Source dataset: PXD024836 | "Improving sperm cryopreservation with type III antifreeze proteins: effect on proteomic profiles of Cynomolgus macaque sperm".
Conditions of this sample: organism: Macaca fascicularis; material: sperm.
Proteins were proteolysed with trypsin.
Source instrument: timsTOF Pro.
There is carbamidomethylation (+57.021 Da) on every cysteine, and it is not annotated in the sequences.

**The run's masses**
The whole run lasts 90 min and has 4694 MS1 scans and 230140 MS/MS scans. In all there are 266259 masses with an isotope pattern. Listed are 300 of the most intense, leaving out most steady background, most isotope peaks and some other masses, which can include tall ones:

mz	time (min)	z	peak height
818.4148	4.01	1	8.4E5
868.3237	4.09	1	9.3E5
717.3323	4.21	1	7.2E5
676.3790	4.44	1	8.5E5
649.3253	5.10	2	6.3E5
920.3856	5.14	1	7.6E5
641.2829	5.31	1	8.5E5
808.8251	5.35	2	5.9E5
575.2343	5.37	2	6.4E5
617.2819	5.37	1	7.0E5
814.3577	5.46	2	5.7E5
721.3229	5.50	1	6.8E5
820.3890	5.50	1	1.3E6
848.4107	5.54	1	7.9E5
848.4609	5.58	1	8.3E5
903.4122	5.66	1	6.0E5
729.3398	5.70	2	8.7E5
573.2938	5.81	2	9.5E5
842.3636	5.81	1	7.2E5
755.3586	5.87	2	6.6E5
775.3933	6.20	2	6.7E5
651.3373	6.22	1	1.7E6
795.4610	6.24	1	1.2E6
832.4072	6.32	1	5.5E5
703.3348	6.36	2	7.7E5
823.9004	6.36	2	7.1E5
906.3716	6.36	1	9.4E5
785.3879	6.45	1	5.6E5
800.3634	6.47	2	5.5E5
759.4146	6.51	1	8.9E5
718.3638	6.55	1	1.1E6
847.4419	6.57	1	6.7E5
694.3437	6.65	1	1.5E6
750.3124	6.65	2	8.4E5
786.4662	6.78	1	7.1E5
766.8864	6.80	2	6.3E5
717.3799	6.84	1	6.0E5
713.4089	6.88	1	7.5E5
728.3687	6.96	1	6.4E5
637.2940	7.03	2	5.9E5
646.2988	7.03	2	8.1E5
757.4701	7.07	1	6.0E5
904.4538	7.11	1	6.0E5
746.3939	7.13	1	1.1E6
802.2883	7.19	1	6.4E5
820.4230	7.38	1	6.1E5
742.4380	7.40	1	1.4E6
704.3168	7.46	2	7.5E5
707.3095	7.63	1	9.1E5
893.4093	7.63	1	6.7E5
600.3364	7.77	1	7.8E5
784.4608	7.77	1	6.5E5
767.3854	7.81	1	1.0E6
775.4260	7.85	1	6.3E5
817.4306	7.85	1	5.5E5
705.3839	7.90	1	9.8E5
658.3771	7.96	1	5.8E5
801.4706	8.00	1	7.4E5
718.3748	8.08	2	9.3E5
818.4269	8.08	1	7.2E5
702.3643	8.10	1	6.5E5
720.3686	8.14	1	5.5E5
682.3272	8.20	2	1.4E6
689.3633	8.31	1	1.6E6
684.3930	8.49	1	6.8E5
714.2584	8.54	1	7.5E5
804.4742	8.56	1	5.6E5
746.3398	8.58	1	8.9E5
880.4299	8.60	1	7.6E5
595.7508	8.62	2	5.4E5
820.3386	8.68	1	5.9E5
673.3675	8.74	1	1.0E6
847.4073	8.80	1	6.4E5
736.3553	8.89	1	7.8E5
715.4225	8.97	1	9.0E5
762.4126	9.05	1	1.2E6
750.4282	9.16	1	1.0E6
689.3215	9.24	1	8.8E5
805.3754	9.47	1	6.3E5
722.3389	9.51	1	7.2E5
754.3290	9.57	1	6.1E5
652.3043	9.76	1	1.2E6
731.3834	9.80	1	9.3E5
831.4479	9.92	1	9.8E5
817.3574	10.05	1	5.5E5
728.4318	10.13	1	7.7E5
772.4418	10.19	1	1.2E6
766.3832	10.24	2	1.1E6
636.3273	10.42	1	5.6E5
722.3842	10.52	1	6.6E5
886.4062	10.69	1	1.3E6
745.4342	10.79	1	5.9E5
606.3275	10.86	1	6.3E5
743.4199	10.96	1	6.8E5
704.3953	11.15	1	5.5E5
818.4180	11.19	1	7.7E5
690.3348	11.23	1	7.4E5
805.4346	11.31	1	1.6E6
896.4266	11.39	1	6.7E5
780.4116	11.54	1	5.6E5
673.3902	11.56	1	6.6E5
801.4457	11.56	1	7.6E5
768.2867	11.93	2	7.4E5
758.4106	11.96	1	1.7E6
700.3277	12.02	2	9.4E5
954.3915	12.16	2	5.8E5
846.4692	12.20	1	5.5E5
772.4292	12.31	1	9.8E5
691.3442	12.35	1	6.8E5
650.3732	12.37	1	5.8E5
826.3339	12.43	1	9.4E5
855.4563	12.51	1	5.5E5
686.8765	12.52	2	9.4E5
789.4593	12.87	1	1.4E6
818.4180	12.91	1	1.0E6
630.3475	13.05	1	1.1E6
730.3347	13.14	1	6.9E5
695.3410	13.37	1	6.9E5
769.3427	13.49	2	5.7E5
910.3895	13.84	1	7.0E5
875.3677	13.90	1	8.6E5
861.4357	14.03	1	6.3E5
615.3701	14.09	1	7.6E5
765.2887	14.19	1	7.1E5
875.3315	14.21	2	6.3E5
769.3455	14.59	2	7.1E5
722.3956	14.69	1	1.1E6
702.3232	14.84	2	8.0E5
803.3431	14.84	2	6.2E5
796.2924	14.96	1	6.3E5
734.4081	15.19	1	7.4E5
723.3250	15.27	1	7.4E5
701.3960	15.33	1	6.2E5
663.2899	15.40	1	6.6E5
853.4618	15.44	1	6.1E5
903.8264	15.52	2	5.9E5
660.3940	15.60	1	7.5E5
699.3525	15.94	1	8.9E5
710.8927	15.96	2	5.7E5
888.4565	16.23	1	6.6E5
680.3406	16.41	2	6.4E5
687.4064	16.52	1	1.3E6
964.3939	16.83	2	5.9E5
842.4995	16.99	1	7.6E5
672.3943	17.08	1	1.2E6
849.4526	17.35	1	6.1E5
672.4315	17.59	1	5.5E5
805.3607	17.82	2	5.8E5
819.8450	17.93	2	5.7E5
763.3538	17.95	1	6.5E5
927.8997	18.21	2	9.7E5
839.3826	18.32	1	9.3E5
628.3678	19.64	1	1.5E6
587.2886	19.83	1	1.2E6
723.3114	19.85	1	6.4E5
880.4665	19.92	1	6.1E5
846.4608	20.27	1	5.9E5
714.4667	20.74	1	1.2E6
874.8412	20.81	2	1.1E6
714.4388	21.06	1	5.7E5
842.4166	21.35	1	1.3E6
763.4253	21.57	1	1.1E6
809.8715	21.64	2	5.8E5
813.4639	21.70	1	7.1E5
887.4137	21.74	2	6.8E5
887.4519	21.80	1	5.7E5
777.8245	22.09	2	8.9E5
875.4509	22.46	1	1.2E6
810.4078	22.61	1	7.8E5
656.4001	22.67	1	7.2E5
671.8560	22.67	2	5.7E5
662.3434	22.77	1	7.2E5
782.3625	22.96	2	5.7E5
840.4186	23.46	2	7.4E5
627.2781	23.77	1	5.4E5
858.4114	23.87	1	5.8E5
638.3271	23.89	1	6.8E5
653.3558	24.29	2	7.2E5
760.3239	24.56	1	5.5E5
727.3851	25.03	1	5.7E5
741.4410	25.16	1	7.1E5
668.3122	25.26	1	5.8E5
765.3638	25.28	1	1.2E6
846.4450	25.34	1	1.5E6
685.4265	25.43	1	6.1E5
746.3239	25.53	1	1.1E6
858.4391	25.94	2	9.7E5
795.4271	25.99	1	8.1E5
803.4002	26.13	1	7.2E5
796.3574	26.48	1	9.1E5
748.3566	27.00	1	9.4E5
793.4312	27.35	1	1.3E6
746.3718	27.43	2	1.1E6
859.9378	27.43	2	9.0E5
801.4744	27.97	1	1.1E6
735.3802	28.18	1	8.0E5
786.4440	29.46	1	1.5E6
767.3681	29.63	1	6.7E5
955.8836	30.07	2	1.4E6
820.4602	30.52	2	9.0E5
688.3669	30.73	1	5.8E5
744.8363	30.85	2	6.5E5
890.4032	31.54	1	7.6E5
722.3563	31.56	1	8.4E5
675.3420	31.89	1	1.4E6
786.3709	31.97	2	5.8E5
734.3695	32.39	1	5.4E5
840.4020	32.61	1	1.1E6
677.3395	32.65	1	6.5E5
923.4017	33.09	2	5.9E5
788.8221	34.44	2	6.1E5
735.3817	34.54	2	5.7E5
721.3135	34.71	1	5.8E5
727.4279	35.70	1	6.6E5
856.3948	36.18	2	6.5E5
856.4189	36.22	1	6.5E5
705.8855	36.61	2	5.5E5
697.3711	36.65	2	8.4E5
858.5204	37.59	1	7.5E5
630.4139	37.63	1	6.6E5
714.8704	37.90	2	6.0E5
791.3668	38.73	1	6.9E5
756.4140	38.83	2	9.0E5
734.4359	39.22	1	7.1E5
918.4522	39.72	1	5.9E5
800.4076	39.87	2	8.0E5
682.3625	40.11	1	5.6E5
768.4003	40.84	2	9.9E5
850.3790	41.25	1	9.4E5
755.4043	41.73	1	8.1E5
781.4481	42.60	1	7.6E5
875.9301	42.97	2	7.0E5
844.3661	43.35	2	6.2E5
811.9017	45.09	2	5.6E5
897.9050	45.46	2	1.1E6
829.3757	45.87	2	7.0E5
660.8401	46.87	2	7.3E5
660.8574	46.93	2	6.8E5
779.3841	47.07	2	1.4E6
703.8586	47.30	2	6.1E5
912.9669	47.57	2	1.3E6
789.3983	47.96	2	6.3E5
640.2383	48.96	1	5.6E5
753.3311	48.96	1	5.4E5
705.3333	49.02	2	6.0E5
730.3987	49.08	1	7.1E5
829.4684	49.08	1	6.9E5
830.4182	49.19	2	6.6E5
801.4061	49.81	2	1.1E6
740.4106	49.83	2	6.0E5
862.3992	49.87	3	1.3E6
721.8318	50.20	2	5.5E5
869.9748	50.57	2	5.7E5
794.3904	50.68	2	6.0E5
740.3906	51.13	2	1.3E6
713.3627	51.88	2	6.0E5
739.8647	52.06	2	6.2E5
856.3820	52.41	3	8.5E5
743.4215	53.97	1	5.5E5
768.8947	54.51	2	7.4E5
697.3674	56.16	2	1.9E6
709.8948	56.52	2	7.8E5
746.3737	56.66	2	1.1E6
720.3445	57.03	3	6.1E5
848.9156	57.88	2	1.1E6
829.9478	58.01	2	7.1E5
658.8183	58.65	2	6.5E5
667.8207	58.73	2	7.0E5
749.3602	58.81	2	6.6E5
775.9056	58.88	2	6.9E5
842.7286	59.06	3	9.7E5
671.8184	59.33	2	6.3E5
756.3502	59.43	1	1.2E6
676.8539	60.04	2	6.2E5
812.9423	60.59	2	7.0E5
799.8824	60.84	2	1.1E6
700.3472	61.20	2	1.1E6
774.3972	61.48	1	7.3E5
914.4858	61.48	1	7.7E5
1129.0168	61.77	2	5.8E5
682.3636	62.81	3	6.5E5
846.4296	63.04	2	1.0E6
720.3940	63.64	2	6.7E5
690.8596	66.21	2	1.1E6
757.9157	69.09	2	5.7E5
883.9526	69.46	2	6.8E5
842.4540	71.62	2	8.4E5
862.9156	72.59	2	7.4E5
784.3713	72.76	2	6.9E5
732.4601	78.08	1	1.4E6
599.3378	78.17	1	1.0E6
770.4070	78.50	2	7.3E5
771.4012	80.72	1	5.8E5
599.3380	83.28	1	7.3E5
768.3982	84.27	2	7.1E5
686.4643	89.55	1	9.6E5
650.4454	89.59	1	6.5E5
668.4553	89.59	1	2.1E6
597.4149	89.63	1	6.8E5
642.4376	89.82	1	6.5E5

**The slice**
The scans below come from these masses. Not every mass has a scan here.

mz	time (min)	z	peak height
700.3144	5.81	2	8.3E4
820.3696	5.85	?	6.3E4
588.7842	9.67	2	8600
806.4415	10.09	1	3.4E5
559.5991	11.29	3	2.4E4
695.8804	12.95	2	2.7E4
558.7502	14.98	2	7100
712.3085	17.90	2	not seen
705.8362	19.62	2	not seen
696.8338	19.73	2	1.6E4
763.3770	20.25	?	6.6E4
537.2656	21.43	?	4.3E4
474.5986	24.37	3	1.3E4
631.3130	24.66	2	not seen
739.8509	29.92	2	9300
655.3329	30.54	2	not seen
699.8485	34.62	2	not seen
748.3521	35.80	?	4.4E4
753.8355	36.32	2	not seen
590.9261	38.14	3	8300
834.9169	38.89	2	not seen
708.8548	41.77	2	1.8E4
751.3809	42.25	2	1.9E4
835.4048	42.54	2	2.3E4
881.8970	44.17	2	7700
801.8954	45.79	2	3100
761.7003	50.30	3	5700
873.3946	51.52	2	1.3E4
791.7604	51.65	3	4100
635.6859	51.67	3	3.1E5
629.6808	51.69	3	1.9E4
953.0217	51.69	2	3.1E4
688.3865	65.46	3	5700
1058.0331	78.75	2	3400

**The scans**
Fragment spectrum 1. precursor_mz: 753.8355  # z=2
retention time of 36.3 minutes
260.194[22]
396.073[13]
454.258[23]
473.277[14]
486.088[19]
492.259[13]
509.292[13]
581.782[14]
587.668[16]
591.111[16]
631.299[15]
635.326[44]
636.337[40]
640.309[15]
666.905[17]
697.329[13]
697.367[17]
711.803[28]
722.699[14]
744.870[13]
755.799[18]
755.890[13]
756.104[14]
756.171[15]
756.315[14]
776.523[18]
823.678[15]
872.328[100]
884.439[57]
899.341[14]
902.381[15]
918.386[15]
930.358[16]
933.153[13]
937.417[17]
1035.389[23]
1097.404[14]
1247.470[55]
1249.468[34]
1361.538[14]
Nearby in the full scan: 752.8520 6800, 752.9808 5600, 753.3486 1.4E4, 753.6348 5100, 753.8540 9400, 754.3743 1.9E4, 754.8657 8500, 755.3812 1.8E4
Suggested sequence: unassigned

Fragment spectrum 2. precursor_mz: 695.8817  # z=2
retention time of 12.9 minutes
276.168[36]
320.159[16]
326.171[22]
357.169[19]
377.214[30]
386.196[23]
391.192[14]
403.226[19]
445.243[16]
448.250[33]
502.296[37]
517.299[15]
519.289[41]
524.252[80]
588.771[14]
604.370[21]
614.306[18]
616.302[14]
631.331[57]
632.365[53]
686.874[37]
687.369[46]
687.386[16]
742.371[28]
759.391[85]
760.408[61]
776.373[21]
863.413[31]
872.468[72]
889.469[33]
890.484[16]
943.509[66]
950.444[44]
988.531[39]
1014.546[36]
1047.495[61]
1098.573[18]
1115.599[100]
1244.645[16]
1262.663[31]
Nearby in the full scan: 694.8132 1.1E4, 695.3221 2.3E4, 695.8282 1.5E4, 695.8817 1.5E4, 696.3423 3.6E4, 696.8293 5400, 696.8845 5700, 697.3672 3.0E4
Suggested sequence: KFTAAIQEVQQK
Conf.: 0.99
Close rivals: none
Assigned peaks: 276.168 (b2); 320.159 (internal FTA); 377.214 (b3); 386.196 (y3-17); 391.192 (internal FTAA); 403.226 (y3); 445.243 (b8^2); 448.250 (b4); 502.296 (y4); 519.289 (b5); 614.306 (y5-17); 631.331 (y5); 632.365 (b6); 686.874 (precursor-18^2); 687.369 (precursor-17^2); 742.371 (y6-17); 759.391 (y6); 872.468 (y7); 889.469 (b8); 943.509 (y8); 988.531 (b9); 1014.546 (y9); 1098.573 (b10-18); 1115.599 (y10); 1244.645 (b11); 1262.663 (y11)

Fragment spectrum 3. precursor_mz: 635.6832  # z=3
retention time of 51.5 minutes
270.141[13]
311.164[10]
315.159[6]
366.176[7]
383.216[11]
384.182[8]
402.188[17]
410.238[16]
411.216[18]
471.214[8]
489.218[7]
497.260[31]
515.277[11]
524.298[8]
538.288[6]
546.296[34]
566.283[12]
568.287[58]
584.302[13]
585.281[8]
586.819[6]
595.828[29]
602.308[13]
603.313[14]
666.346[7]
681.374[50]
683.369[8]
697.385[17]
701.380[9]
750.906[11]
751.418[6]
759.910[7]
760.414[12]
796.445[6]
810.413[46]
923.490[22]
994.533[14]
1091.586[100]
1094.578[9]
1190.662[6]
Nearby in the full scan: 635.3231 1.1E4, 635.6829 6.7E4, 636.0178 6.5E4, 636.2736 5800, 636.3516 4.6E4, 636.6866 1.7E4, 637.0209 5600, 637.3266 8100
Suggested sequence: ISSVQSIVPALEIANAHR
Conf.: 0.99
Close rivals: none
Assigned peaks: 270.141 (b3-18); 383.216 (y3); 497.260 (y4); 515.277 (b5); 546.296 (y10^2); 568.287 (y5); 584.302 (b6-18); 585.281 (b6-17); 586.819 (y11-18^2); 595.828 (y11^2); 602.308 (b6); 681.374 (y6); 697.385 (b7-18); 750.906 (y14-18^2); 759.910 (y14^2); 760.414 (y14^2 13C); 796.445 (b8-18); 810.413 (y7); 923.490 (y8); 994.533 (y9); 1091.586 (y10); 1190.662 (y11)

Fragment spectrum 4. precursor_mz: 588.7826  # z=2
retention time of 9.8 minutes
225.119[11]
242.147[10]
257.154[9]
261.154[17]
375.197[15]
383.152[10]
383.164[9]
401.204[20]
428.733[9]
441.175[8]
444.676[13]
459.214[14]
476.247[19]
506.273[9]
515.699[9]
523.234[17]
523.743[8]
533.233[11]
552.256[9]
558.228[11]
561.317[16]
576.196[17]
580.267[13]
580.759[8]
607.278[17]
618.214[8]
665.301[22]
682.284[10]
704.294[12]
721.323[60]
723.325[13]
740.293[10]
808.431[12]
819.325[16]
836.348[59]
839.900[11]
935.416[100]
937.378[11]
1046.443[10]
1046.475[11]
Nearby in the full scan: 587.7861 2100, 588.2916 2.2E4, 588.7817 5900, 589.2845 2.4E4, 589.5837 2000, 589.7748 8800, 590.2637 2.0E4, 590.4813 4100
Suggested sequence: LQVDGGMTNNK
Conf.: 0.99
Close rivals: none
Assigned peaks: 225.119 (b2-17); 242.147 (b2); 261.154 (y2); 375.197 (y3); 459.214 (y4-17); 476.247 (y4); 523.234 (y10-18^2); 580.267 (precursor-17^2); 607.278 (y5); 704.294 (y7-17); 721.323 (y7); 819.325 (y8-17); 836.348 (y8); 935.416 (y9); 1046.443 (y10-17)

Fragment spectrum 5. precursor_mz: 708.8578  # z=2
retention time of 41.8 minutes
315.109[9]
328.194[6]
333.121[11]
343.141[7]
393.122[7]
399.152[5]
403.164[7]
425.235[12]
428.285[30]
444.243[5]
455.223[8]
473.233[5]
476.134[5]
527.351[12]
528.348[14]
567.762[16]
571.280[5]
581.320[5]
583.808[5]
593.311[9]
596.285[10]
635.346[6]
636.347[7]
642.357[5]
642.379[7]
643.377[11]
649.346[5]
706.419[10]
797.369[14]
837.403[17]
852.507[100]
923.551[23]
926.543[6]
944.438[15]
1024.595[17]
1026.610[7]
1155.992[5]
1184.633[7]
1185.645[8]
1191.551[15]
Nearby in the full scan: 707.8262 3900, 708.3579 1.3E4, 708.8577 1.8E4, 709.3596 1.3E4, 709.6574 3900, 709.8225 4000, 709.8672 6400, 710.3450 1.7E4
Suggested sequence: TMCTAPLDVPLAK
Conf.: 0.99
Close rivals: none
Assigned peaks: 315.109 (internal CTA-18); 333.121 (internal CTA); 393.122 (b3); 425.235 (internal PLDV); 428.285 (y4); 527.351 (y5); 583.808 (y11-18^2); 642.379 (y6); 852.507 (y8); 923.551 (y9); 1024.595 (y10); 1184.633 (y11); 1185.645 (y11 13C)

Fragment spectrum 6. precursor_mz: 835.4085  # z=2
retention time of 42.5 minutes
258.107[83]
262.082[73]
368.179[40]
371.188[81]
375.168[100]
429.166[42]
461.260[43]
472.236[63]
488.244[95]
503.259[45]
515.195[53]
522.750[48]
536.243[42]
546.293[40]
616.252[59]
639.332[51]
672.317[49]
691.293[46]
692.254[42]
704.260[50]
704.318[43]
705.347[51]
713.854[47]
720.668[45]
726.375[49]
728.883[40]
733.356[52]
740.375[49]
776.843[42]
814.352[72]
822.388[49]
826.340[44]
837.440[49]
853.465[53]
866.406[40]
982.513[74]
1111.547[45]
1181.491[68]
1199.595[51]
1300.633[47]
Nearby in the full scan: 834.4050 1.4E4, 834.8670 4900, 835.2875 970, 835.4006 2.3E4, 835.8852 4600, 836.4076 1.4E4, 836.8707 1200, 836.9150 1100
Suggested sequence: AEGITSEQ(+0.98)ITYTLSR
Conf.: 0.90
Close rivals: none
Assigned peaks: 258.107 (b3); 371.188 (b4); 472.236 (b5); 639.332 (y5); 726.375 (y13-18^2); 740.375 (y6); 853.465 (y7); 982.513 (y8); 1111.547 (y9)

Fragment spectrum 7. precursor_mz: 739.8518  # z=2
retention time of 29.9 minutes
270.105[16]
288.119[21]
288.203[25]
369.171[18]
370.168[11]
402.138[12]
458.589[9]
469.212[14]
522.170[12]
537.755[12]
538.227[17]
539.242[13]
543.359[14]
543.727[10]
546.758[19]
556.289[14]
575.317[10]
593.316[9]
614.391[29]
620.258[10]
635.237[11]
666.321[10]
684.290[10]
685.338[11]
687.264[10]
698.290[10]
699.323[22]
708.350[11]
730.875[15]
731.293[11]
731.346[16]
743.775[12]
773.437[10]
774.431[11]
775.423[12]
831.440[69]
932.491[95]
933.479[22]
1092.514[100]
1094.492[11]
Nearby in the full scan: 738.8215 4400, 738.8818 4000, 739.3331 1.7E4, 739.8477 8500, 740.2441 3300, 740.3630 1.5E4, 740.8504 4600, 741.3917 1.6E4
Suggested sequence: GETVCTGCAAAILR
Conf.: 0.99
Close rivals: none
Assigned peaks: 270.105 (b3-18); 288.119 (b3); 288.203 (y2); 369.171 (b4-18); 537.755 (y10-18^2); 543.359 (y5); 546.758 (y10^2); 614.391 (y6); 687.264 (b7-18); 731.346 (precursor-17^2); 774.431 (y7); 831.440 (y8); 932.491 (y9); 1092.514 (y10)

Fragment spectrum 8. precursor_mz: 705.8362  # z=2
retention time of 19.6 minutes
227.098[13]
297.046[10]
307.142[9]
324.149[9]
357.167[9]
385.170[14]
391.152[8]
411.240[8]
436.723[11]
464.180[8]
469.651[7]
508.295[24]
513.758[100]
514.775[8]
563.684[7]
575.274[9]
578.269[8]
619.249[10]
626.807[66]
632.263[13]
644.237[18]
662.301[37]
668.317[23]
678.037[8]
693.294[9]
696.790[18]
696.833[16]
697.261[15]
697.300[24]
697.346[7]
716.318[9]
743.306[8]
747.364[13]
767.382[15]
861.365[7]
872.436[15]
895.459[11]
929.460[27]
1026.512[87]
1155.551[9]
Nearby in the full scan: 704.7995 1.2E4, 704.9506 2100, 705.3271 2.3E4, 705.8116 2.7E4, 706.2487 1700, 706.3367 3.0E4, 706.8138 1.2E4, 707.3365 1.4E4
Suggested sequence: GTPEPGPLSAAEER
Conf.: 0.99
Close rivals: none
Assigned peaks: 385.170 (b4); 436.723 (y8^2); 513.758 (y10^2); 575.274 (y5); 626.807 (y12^2); 662.301 (y6); 668.317 (y13-18^2); 696.833 (precursor-18^2); 872.436 (y8); 929.460 (y9); 1026.512 (y10); 1155.551 (y11)

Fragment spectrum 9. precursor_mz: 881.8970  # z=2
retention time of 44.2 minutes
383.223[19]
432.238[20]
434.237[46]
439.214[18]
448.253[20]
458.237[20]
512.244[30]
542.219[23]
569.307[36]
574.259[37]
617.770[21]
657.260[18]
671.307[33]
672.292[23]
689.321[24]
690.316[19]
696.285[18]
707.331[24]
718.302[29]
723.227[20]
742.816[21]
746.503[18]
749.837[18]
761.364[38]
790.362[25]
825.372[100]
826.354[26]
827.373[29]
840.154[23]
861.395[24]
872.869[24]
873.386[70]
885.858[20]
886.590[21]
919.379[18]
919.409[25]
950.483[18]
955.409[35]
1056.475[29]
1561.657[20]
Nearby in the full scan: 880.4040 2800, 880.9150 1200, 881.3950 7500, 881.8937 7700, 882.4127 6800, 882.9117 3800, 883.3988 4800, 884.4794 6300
Suggested sequence: SLNFSSATEPMM(+15.99)FQR picked at isotope +1
Conf.: 0.20
Close rivals: SLNFSSATEPM(+15.99)MFQR picked at isotope +1 0.20
Assigned peaks (top candidate): 432.238 (y3-18); 689.321 (b7-18); 690.316 (b7-17); 707.331 (b7); 790.362 (b8-18); 825.372 (y6); 919.409 (b9-18); 1561.657 (y13)

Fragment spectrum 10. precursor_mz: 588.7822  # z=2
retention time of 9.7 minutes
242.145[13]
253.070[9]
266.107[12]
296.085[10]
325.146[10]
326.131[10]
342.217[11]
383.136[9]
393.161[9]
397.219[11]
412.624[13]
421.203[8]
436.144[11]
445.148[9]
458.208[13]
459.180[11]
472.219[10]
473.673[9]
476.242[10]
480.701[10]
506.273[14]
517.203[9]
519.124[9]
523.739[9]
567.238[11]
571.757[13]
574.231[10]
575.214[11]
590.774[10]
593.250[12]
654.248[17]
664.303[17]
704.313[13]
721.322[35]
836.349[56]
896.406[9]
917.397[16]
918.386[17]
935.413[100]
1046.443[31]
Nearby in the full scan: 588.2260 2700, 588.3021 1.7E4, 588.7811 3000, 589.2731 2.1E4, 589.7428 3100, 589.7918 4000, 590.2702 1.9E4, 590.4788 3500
Same precursor as scan 4 and at about the same time. Shared peaks include that scan's b2, y4, y7, y8 and y9.
Suggested sequence: LQVDGGMTNNK
Conf.: 0.99
Close rivals: none
Assigned peaks: 242.145 (b2); 476.242 (y4); 664.303 (y6); 721.322 (y7); 836.349 (y8); 917.397 (y9-18); 918.386 (y9-17); 935.413 (y9); 1046.443 (y10-17)

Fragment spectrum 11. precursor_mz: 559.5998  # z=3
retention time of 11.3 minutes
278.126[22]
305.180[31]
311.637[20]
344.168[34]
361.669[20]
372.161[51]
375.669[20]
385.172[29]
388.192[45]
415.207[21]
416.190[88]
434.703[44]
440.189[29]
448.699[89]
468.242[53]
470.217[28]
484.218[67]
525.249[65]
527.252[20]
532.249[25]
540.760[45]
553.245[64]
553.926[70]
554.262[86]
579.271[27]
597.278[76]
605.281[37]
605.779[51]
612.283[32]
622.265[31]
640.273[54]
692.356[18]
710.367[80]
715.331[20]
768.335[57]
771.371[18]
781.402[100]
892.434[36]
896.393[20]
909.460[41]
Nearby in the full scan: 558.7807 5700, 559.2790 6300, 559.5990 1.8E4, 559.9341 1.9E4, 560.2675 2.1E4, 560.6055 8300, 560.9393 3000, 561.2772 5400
Suggested sequence: QGT(-18.01)FHSQQALEYGTK
Conf.: 0.55
Close rivals: QGTFHS(-18.01)QQALEYGTK 0.30
Assigned peaks (top candidate): 305.180 (y3); 311.637 (b6-18^2); 372.161 (internal FHS); 375.669 (b7-18^2); 388.192 (a4); 416.190 (b4); 440.189 (b8-17^2); 448.699 (b8^2); 468.242 (y4); 484.218 (b9^2); 525.249 (a5); 532.249 (b10-17^2); 540.760 (b10^2); 553.245 (b5); 553.926 (precursor-17^3); 554.262 (y10-17^2); 579.271 (y5-18); 597.278 (y5); 605.281 (b11^2); 605.779 (b11^2 13C); 612.283 (a6); 622.265 (b6-18); 640.273 (b6); 692.356 (y6-18); 710.367 (y6); 715.331 (b13^2); 768.335 (b7); 781.402 (y7); 892.434 (y8-17); 896.393 (b8); 909.460 (y8)

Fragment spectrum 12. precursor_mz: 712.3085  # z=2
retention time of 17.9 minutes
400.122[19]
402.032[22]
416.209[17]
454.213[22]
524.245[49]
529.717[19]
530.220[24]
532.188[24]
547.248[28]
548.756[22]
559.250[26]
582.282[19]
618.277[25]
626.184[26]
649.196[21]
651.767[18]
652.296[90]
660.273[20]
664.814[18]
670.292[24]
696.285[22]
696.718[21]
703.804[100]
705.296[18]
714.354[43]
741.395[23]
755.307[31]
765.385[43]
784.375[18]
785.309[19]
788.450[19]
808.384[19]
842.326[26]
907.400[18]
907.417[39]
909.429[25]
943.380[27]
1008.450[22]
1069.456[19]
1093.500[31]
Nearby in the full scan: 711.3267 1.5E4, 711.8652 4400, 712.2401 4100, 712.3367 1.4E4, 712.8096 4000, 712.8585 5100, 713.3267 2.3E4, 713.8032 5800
Suggested sequence: SNEWTHSNFSSK
Conf.: 0.40
Close rivals: none
Assigned peaks: 454.213 (y8^2); 547.248 (y9^2); 582.282 (y5); 652.296 (y6-17); 660.273 (y11-17^2); 703.804 (precursor-17^2); 755.307 (b6); 842.326 (b7); 907.417 (y8); 1093.500 (y9)

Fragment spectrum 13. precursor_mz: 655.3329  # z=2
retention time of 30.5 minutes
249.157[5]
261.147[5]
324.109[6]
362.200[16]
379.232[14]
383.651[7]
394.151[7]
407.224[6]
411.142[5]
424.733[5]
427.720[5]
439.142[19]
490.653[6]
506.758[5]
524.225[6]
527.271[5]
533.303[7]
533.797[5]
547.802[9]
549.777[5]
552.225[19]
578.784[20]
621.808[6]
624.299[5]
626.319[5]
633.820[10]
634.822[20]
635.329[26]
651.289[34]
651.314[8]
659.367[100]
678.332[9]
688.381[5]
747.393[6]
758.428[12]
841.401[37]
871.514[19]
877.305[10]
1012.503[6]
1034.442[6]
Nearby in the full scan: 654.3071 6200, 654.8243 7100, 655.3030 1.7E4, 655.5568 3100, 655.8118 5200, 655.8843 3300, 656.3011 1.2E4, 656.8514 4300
Suggested sequence: EDPN(-17.03)LVPSITNK
Conf.: 0.40
Close rivals: none
Assigned peaks: 362.200 (y3); 407.224 (internal PN(-17.03)LV); 439.142 (b4); 552.225 (b5); 651.289 (b6); 659.367 (y6); 758.428 (y7); 871.514 (y8)

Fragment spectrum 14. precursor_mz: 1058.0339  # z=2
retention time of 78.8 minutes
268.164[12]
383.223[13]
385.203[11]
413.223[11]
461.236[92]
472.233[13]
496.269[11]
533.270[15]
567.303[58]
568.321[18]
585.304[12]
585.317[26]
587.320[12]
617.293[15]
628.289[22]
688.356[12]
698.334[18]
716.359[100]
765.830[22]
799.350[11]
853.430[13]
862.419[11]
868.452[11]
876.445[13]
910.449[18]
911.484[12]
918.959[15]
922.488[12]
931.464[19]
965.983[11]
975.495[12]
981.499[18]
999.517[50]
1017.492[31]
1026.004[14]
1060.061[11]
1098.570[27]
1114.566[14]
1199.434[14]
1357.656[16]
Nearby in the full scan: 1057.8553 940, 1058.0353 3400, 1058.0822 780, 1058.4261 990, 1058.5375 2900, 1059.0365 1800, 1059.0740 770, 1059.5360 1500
Suggested sequence: VVDASIMPSVVSGNLNAPTIM
Conf.: 0.90
Close rivals: none
Assigned peaks: 383.223 (internal PSVV); 385.203 (b4); 461.236 (y4); 472.233 (b5); 567.303 (b6-18); 585.317 (b6); 688.356 (a7); 716.359 (b7); 981.499 (b10-18); 999.517 (b10); 1017.492 (y10); 1098.570 (b11)

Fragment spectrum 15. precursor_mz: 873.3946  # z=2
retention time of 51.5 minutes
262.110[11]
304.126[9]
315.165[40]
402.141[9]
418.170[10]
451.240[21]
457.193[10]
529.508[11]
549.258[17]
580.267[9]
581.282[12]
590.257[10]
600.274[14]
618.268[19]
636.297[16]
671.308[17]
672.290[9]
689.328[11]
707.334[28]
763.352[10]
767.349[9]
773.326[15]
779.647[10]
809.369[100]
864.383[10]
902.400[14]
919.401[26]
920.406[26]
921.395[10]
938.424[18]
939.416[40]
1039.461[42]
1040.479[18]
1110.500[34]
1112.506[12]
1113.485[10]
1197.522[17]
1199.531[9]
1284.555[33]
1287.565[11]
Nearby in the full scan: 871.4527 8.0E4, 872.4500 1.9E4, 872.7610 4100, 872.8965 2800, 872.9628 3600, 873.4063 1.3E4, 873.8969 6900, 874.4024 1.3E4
Suggested sequence: SLNFSSATEPMMFQR
Conf.: 0.99
Close rivals: none
Assigned peaks: 315.165 (b3); 549.258 (b5); 581.282 (y4); 590.257 (y10-18^2); 636.297 (b6); 689.328 (b7-18); 707.334 (b7); 773.326 (y13^2); 809.369 (y6); 864.383 (precursor-18^2); 919.401 (b9-18); 920.406 (b9-17); 921.395 (y7-17); 938.424 (y7); 1039.461 (y8); 1110.500 (y9); 1197.522 (y10); 1284.555 (y11)

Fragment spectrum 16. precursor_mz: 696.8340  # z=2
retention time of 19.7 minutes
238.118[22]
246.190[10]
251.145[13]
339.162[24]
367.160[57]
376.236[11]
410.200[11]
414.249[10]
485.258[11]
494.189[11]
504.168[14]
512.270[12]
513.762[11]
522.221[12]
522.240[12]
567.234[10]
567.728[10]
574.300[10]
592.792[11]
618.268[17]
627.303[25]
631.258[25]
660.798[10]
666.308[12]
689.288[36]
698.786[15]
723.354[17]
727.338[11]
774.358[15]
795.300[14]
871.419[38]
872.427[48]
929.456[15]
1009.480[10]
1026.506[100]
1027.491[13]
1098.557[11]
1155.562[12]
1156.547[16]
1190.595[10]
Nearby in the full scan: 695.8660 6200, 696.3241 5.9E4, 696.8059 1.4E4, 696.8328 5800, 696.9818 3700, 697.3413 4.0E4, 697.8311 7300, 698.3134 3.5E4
Suggested sequence: GT(-18.01)PEPGPLSAAEER
Conf.: 0.35
Close rivals: none
Assigned peaks: 238.118 (b3); 367.160 (b4); 513.762 (y10^2); 1155.562 (y11)

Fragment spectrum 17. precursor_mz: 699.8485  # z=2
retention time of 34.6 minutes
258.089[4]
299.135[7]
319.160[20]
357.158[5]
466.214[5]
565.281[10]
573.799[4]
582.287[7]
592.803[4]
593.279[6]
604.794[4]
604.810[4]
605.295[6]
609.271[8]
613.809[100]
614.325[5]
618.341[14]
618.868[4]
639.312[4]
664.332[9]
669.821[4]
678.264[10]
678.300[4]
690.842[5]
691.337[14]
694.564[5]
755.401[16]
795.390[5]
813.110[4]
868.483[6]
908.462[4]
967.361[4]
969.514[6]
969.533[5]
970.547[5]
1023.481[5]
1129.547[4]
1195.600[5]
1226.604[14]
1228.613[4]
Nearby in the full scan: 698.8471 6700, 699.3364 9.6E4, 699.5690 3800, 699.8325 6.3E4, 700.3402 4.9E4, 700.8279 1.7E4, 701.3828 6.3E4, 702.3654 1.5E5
Suggested sequence: ATPCTLHSVIDGK
Conf.: 0.99
Close rivals: none
Assigned peaks: 258.089 (internal PC); 319.160 (y3); 565.281 (y10^2); 604.810 (y11-18^2); 605.295 (y11-17^2); 613.809 (y11^2); 618.341 (y6); 664.332 (y12^2); 690.842 (precursor-18^2); 691.337 (precursor-17^2); 755.401 (y7); 868.483 (y8); 969.533 (y9); 1129.547 (y10); 1226.604 (y11)

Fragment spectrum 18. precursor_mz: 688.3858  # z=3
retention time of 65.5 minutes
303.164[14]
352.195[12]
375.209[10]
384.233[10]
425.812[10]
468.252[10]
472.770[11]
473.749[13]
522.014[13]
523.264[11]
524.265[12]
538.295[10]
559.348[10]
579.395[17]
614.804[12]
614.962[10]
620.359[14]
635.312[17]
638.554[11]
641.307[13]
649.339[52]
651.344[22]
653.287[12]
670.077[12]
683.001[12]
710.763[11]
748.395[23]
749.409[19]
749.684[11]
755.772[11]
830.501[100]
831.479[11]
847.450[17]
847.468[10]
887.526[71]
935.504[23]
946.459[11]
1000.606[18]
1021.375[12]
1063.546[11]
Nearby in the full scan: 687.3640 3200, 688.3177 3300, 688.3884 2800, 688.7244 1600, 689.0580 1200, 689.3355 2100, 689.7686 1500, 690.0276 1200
Suggested sequence: LPGPRAVAGDIIKAATELDR
Conf.: 0.55
Close rivals: GLIHPDDSVKILTLSQIGR picked at isotope +1 0.10
Assigned peaks (top candidate): 651.344 (y12^2); 887.526 (b18^2)

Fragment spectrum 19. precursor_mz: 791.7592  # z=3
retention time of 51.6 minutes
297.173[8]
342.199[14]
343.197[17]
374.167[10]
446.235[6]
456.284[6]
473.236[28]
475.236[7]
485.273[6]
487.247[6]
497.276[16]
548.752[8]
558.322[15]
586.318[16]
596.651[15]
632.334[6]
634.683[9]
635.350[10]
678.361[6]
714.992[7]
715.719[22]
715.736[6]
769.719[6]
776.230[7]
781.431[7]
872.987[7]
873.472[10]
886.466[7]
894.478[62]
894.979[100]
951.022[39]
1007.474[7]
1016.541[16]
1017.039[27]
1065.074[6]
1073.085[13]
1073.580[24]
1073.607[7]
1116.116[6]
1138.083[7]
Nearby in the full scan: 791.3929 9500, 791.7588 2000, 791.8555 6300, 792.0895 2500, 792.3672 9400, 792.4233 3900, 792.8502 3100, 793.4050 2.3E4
Suggested sequence: VELMLPEK(+43.01)LRPLYNHPAGPR
Conf.: 0.40
Close rivals: none
Assigned peaks: 342.199 (b3); 374.167 (internal ELM); 473.236 (b4); 497.276 (y5); 558.322 (a5); 586.318 (b5); 715.719 (y18^3); 781.431 (y13^2); 894.478 (y15^2); 894.979 (y15^2 13C); 951.022 (y16^2); 1016.541 (y17^2); 1017.039 (y17^2 13C); 1073.085 (y18^2); 1073.580 (y18^2 13C)

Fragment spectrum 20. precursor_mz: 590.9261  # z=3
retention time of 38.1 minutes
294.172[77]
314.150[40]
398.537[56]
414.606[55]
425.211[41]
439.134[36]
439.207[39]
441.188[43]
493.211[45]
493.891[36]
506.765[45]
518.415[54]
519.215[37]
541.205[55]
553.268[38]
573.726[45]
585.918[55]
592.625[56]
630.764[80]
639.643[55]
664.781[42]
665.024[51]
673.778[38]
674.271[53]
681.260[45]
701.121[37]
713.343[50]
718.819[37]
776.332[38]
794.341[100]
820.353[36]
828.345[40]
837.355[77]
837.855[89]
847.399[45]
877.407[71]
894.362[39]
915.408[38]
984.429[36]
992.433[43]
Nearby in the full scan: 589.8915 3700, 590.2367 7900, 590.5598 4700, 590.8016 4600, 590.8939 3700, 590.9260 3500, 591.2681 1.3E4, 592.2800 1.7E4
Suggested sequence: PSCTGYIDHDISMFK
Conf.: 0.80
Close rivals: none
Assigned peaks: 294.172 (y2); 425.211 (y3); 439.207 (y7^2); 553.268 (y9^2); 573.726 (b10^2); 664.781 (b12-18^2); 673.778 (b12^2); 828.345 (y14-18^2); 837.355 (y14^2); 837.855 (y14^2 13C); 877.407 (y7); 894.362 (b8); 992.433 (y8)

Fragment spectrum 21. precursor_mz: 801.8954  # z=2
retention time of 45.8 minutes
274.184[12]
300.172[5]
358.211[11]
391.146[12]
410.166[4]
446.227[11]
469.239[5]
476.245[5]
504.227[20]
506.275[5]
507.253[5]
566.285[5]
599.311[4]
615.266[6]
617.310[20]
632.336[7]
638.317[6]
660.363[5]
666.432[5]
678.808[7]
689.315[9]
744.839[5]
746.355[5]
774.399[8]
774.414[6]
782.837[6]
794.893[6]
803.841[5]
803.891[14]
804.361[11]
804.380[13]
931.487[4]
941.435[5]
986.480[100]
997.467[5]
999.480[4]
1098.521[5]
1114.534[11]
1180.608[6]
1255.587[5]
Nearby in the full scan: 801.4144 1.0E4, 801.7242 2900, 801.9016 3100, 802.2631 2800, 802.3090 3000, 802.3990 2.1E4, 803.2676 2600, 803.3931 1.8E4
Suggested sequence: LLMMQPDNTIGDVR
Conf.: 0.90
Close rivals: none
Assigned peaks: 274.184 (y2); 358.211 (b3); 391.146 (internal MMQ); 446.227 (y4); 504.227 (internal LMMQ); 599.311 (b5-18); 617.310 (b5); 660.363 (y6); 774.414 (y7); 986.480 (y9); 1114.534 (y10)

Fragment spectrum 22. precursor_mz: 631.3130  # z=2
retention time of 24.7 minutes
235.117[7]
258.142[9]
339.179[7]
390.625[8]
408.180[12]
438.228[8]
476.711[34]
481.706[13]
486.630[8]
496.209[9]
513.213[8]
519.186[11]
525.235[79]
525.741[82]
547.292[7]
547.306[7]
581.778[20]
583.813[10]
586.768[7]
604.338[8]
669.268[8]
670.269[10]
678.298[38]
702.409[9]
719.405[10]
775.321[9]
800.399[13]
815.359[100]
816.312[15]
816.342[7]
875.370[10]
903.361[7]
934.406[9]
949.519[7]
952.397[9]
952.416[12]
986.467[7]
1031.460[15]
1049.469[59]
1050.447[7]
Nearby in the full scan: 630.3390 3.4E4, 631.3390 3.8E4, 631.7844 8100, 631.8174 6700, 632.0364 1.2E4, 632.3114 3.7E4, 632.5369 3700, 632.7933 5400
Suggested sequence: VIPHHSEWEK
Conf.: 0.99
Close rivals: none
Assigned peaks: 235.117 (internal PH); 258.142 (y2-18); 408.180 (y6^2); 476.711 (y7^2); 525.235 (y8^2); 525.741 (y8^2 13C); 581.778 (y9^2); 678.298 (y5); 800.399 (b7); 815.359 (y6); 934.406 (y7-18); 952.416 (y7); 986.467 (b8); 1031.460 (y8-18); 1049.469 (y8)

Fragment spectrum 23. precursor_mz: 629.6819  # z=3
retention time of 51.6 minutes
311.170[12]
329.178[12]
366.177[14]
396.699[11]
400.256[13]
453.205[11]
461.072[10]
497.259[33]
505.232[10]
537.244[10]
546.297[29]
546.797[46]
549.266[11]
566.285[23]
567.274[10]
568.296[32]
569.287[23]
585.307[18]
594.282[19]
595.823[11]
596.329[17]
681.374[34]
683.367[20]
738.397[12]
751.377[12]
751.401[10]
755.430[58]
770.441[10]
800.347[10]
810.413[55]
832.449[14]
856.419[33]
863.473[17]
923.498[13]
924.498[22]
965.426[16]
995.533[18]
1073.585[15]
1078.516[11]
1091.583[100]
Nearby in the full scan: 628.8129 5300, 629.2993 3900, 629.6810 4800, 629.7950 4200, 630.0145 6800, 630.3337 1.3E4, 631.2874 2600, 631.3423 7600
Suggested sequence: ISSVQS(-18.01)IVPALEIANAHR
Conf.: 0.15
Close rivals: IS(-18.01)SVQSIVPALEIANAHR 0.15; ISS(-18.01)VQSIVPALEIANAHR 0.15
Assigned peaks (top candidate): 311.170 (internal QS(-18.01)I); 497.259 (y4); 546.297 (y10^2); 566.285 (b6-18); 567.274 (b6-17); 568.296 (y5); 595.823 (y11^2); 596.329 (y11^2 13C); 681.374 (y6); 810.413 (y7); 923.498 (y8); 1073.585 (y10-18); 1091.583 (y10)

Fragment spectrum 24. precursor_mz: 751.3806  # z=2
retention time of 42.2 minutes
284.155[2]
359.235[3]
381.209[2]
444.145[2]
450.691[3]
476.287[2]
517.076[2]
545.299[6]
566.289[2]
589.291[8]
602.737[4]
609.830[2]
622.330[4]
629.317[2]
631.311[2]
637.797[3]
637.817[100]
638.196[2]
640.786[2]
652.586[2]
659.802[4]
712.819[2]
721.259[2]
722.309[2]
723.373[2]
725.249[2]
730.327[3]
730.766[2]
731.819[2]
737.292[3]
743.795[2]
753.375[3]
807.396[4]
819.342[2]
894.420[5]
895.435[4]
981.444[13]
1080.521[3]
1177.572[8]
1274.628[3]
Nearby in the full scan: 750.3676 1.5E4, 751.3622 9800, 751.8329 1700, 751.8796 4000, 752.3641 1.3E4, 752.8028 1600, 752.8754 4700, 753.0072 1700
Suggested sequence: LNPPVSSFDADIAR
Conf.: 0.99
Close rivals: none
Assigned peaks: 284.155 (internal PVS); 359.235 (y3); 381.209 (internal PPVS); 545.299 (y5); 589.291 (y11^2); 637.817 (y12^2); 807.396 (y7); 894.420 (y8); 981.444 (y9); 1080.521 (y10); 1177.572 (y11); 1274.628 (y12)

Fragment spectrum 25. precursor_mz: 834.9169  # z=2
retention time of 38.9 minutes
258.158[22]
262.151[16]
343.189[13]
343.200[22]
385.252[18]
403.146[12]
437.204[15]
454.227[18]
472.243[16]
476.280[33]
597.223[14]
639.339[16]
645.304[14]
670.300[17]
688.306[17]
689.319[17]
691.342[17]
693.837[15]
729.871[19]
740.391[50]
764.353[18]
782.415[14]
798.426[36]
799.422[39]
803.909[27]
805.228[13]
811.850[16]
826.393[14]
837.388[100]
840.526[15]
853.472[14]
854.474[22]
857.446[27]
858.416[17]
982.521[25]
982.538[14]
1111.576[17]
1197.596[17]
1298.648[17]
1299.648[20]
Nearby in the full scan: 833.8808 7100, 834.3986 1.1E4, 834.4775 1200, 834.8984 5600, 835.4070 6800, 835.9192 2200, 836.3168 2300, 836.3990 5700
Relative to scan 6, the neutral mass is about 0.98 Da lighter. Recurring here: scan 6's b5, y5, y6 and y7.
Suggested sequence: AEGITSEQITYTLSR
Conf.: 0.99
Close rivals: none
Assigned peaks: 262.151 (y2); 454.227 (b5-18); 472.243 (b5); 476.280 (y4); 639.339 (y5); 670.300 (b7-18); 688.306 (b7); 740.391 (y6); 799.422 (y14^2); 826.393 (precursor-17^2); 853.472 (y7); 1197.596 (y10); 1298.648 (y11); 1299.648 (y11 13C)

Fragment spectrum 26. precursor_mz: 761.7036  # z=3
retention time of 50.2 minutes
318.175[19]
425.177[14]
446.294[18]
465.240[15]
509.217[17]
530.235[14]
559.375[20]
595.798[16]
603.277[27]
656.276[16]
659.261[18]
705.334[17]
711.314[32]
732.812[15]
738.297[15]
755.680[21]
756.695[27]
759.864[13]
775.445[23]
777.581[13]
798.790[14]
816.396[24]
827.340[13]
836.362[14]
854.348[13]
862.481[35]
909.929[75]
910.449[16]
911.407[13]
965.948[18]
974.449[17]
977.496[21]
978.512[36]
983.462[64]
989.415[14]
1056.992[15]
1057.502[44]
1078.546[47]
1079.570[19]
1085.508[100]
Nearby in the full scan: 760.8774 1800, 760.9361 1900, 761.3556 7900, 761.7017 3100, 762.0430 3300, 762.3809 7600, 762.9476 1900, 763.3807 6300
Suggested sequence: IGFFSTDHATQTDSSEILSVK
Conf.: 0.99
Close rivals: none
Assigned peaks: 318.175 (b3); 446.294 (y4); 465.240 (b4); 530.235 (b10-18^2); 559.375 (y5); 603.277 (b11^2); 711.314 (b13^2); 775.445 (y7); 854.348 (b16-17^2); 862.481 (y8); 909.929 (y17^2); 974.449 (y18-18^2); 977.496 (y9); 983.462 (y18^2); 1056.992 (y19^2); 1078.546 (y10); 1085.508 (y20^2)

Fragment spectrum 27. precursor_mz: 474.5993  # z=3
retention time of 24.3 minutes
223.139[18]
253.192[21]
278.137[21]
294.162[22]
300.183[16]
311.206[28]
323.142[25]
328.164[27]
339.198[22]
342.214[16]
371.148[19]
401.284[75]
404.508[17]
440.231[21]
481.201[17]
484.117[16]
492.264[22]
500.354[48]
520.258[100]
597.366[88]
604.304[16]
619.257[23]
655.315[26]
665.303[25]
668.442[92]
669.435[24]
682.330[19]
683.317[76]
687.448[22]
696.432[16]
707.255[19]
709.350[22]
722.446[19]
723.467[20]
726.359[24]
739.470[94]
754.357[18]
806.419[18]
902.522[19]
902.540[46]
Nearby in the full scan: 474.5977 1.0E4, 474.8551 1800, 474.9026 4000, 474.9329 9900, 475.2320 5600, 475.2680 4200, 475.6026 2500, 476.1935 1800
Suggested sequence: RHPEYAVS(-18.01)VLLR
Conf.: 0.90
Close rivals: none
Assigned peaks: 294.162 (b2); 339.198 (internal AVS(-18.01)V); 401.284 (y3); 492.264 (a4); 500.354 (y4); 520.258 (b4); 665.303 (b5-18); 668.442 (y6); 683.317 (b5); 722.446 (y7-17); 726.359 (a6); 739.470 (y7); 754.357 (b6); 902.540 (y8)

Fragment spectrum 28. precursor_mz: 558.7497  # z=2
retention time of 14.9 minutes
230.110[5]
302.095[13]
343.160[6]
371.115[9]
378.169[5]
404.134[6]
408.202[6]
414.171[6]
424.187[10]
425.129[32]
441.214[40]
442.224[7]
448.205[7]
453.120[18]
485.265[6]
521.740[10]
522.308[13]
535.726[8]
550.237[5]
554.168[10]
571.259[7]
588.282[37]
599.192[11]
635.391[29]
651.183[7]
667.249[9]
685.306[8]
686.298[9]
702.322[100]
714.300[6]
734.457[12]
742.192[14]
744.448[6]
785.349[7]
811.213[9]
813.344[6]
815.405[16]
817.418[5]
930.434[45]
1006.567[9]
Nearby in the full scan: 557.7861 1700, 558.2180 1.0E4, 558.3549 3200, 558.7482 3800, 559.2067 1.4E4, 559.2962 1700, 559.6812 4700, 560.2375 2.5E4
Suggested sequence: GEDLNFHER
Conf.: 0.99
Close rivals: none
Assigned peaks: 302.095 (b3); 343.160 (internal DLN); 408.202 (y6^2); 414.171 (internal FHE); 424.187 (y3-17); 441.214 (y3); 550.237 (precursor-17^2); 571.259 (y4-17); 588.282 (y4); 702.322 (y5); 785.349 (a7); 813.344 (b7); 815.405 (y6); 930.434 (y7)

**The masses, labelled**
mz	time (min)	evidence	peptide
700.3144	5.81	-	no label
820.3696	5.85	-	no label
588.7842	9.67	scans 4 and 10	LQVDGGMTNNK
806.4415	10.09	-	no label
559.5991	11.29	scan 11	QGT(-18.01)FHSQQALEYGTK (site uncertain)
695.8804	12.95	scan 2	KFTAAIQEVQQK
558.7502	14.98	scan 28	GEDLNFHER
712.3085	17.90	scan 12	SNEWTHSNFSSK (only a guess)
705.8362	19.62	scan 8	GTPEPGPLSAAEER
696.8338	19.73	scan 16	GT(-18.01)PEPGPLSAAEER (only a guess)
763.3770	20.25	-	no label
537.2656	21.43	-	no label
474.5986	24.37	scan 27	RHPEYAVS(-18.01)VLLR
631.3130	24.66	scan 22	VIPHHSEWEK
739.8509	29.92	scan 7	GETVCTGCAAAILR
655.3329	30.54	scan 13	EDPN(-17.03)LVPSITNK (only a guess)
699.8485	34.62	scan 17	ATPCTLHSVIDGK
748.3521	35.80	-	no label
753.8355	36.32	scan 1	no label
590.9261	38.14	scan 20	PSCTGYIDHDISMFK (uncertain)
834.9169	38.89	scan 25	AEGITSEQITYTLSR
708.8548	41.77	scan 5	TMCTAPLDVPLAK
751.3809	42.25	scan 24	LNPPVSSFDADIAR
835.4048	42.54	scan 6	AEGITSEQ(+0.98)ITYTLSR
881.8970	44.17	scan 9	SLNFSSATEPMM(+15.99)FQR picked at isotope +1 (only a guess)
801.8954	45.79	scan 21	LLMMQPDNTIGDVR
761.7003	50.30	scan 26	IGFFSTDHATQTDSSEILSVK
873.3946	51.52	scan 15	SLNFSSATEPMMFQR
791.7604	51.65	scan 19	VELMLPEK(+43.01)LRPLYNHPAGPR (only a guess)
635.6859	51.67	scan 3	ISSVQSIVPALEIANAHR
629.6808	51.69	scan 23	ISSVQS(-18.01)IVPALEIANAHR (only a guess)
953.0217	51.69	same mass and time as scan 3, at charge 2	ISSVQSIVPALEIANAHR
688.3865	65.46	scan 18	LPGPRAVAGDIIKAATELDR (uncertain)
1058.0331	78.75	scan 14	VVDASIMPSVVSGNLNAPTIM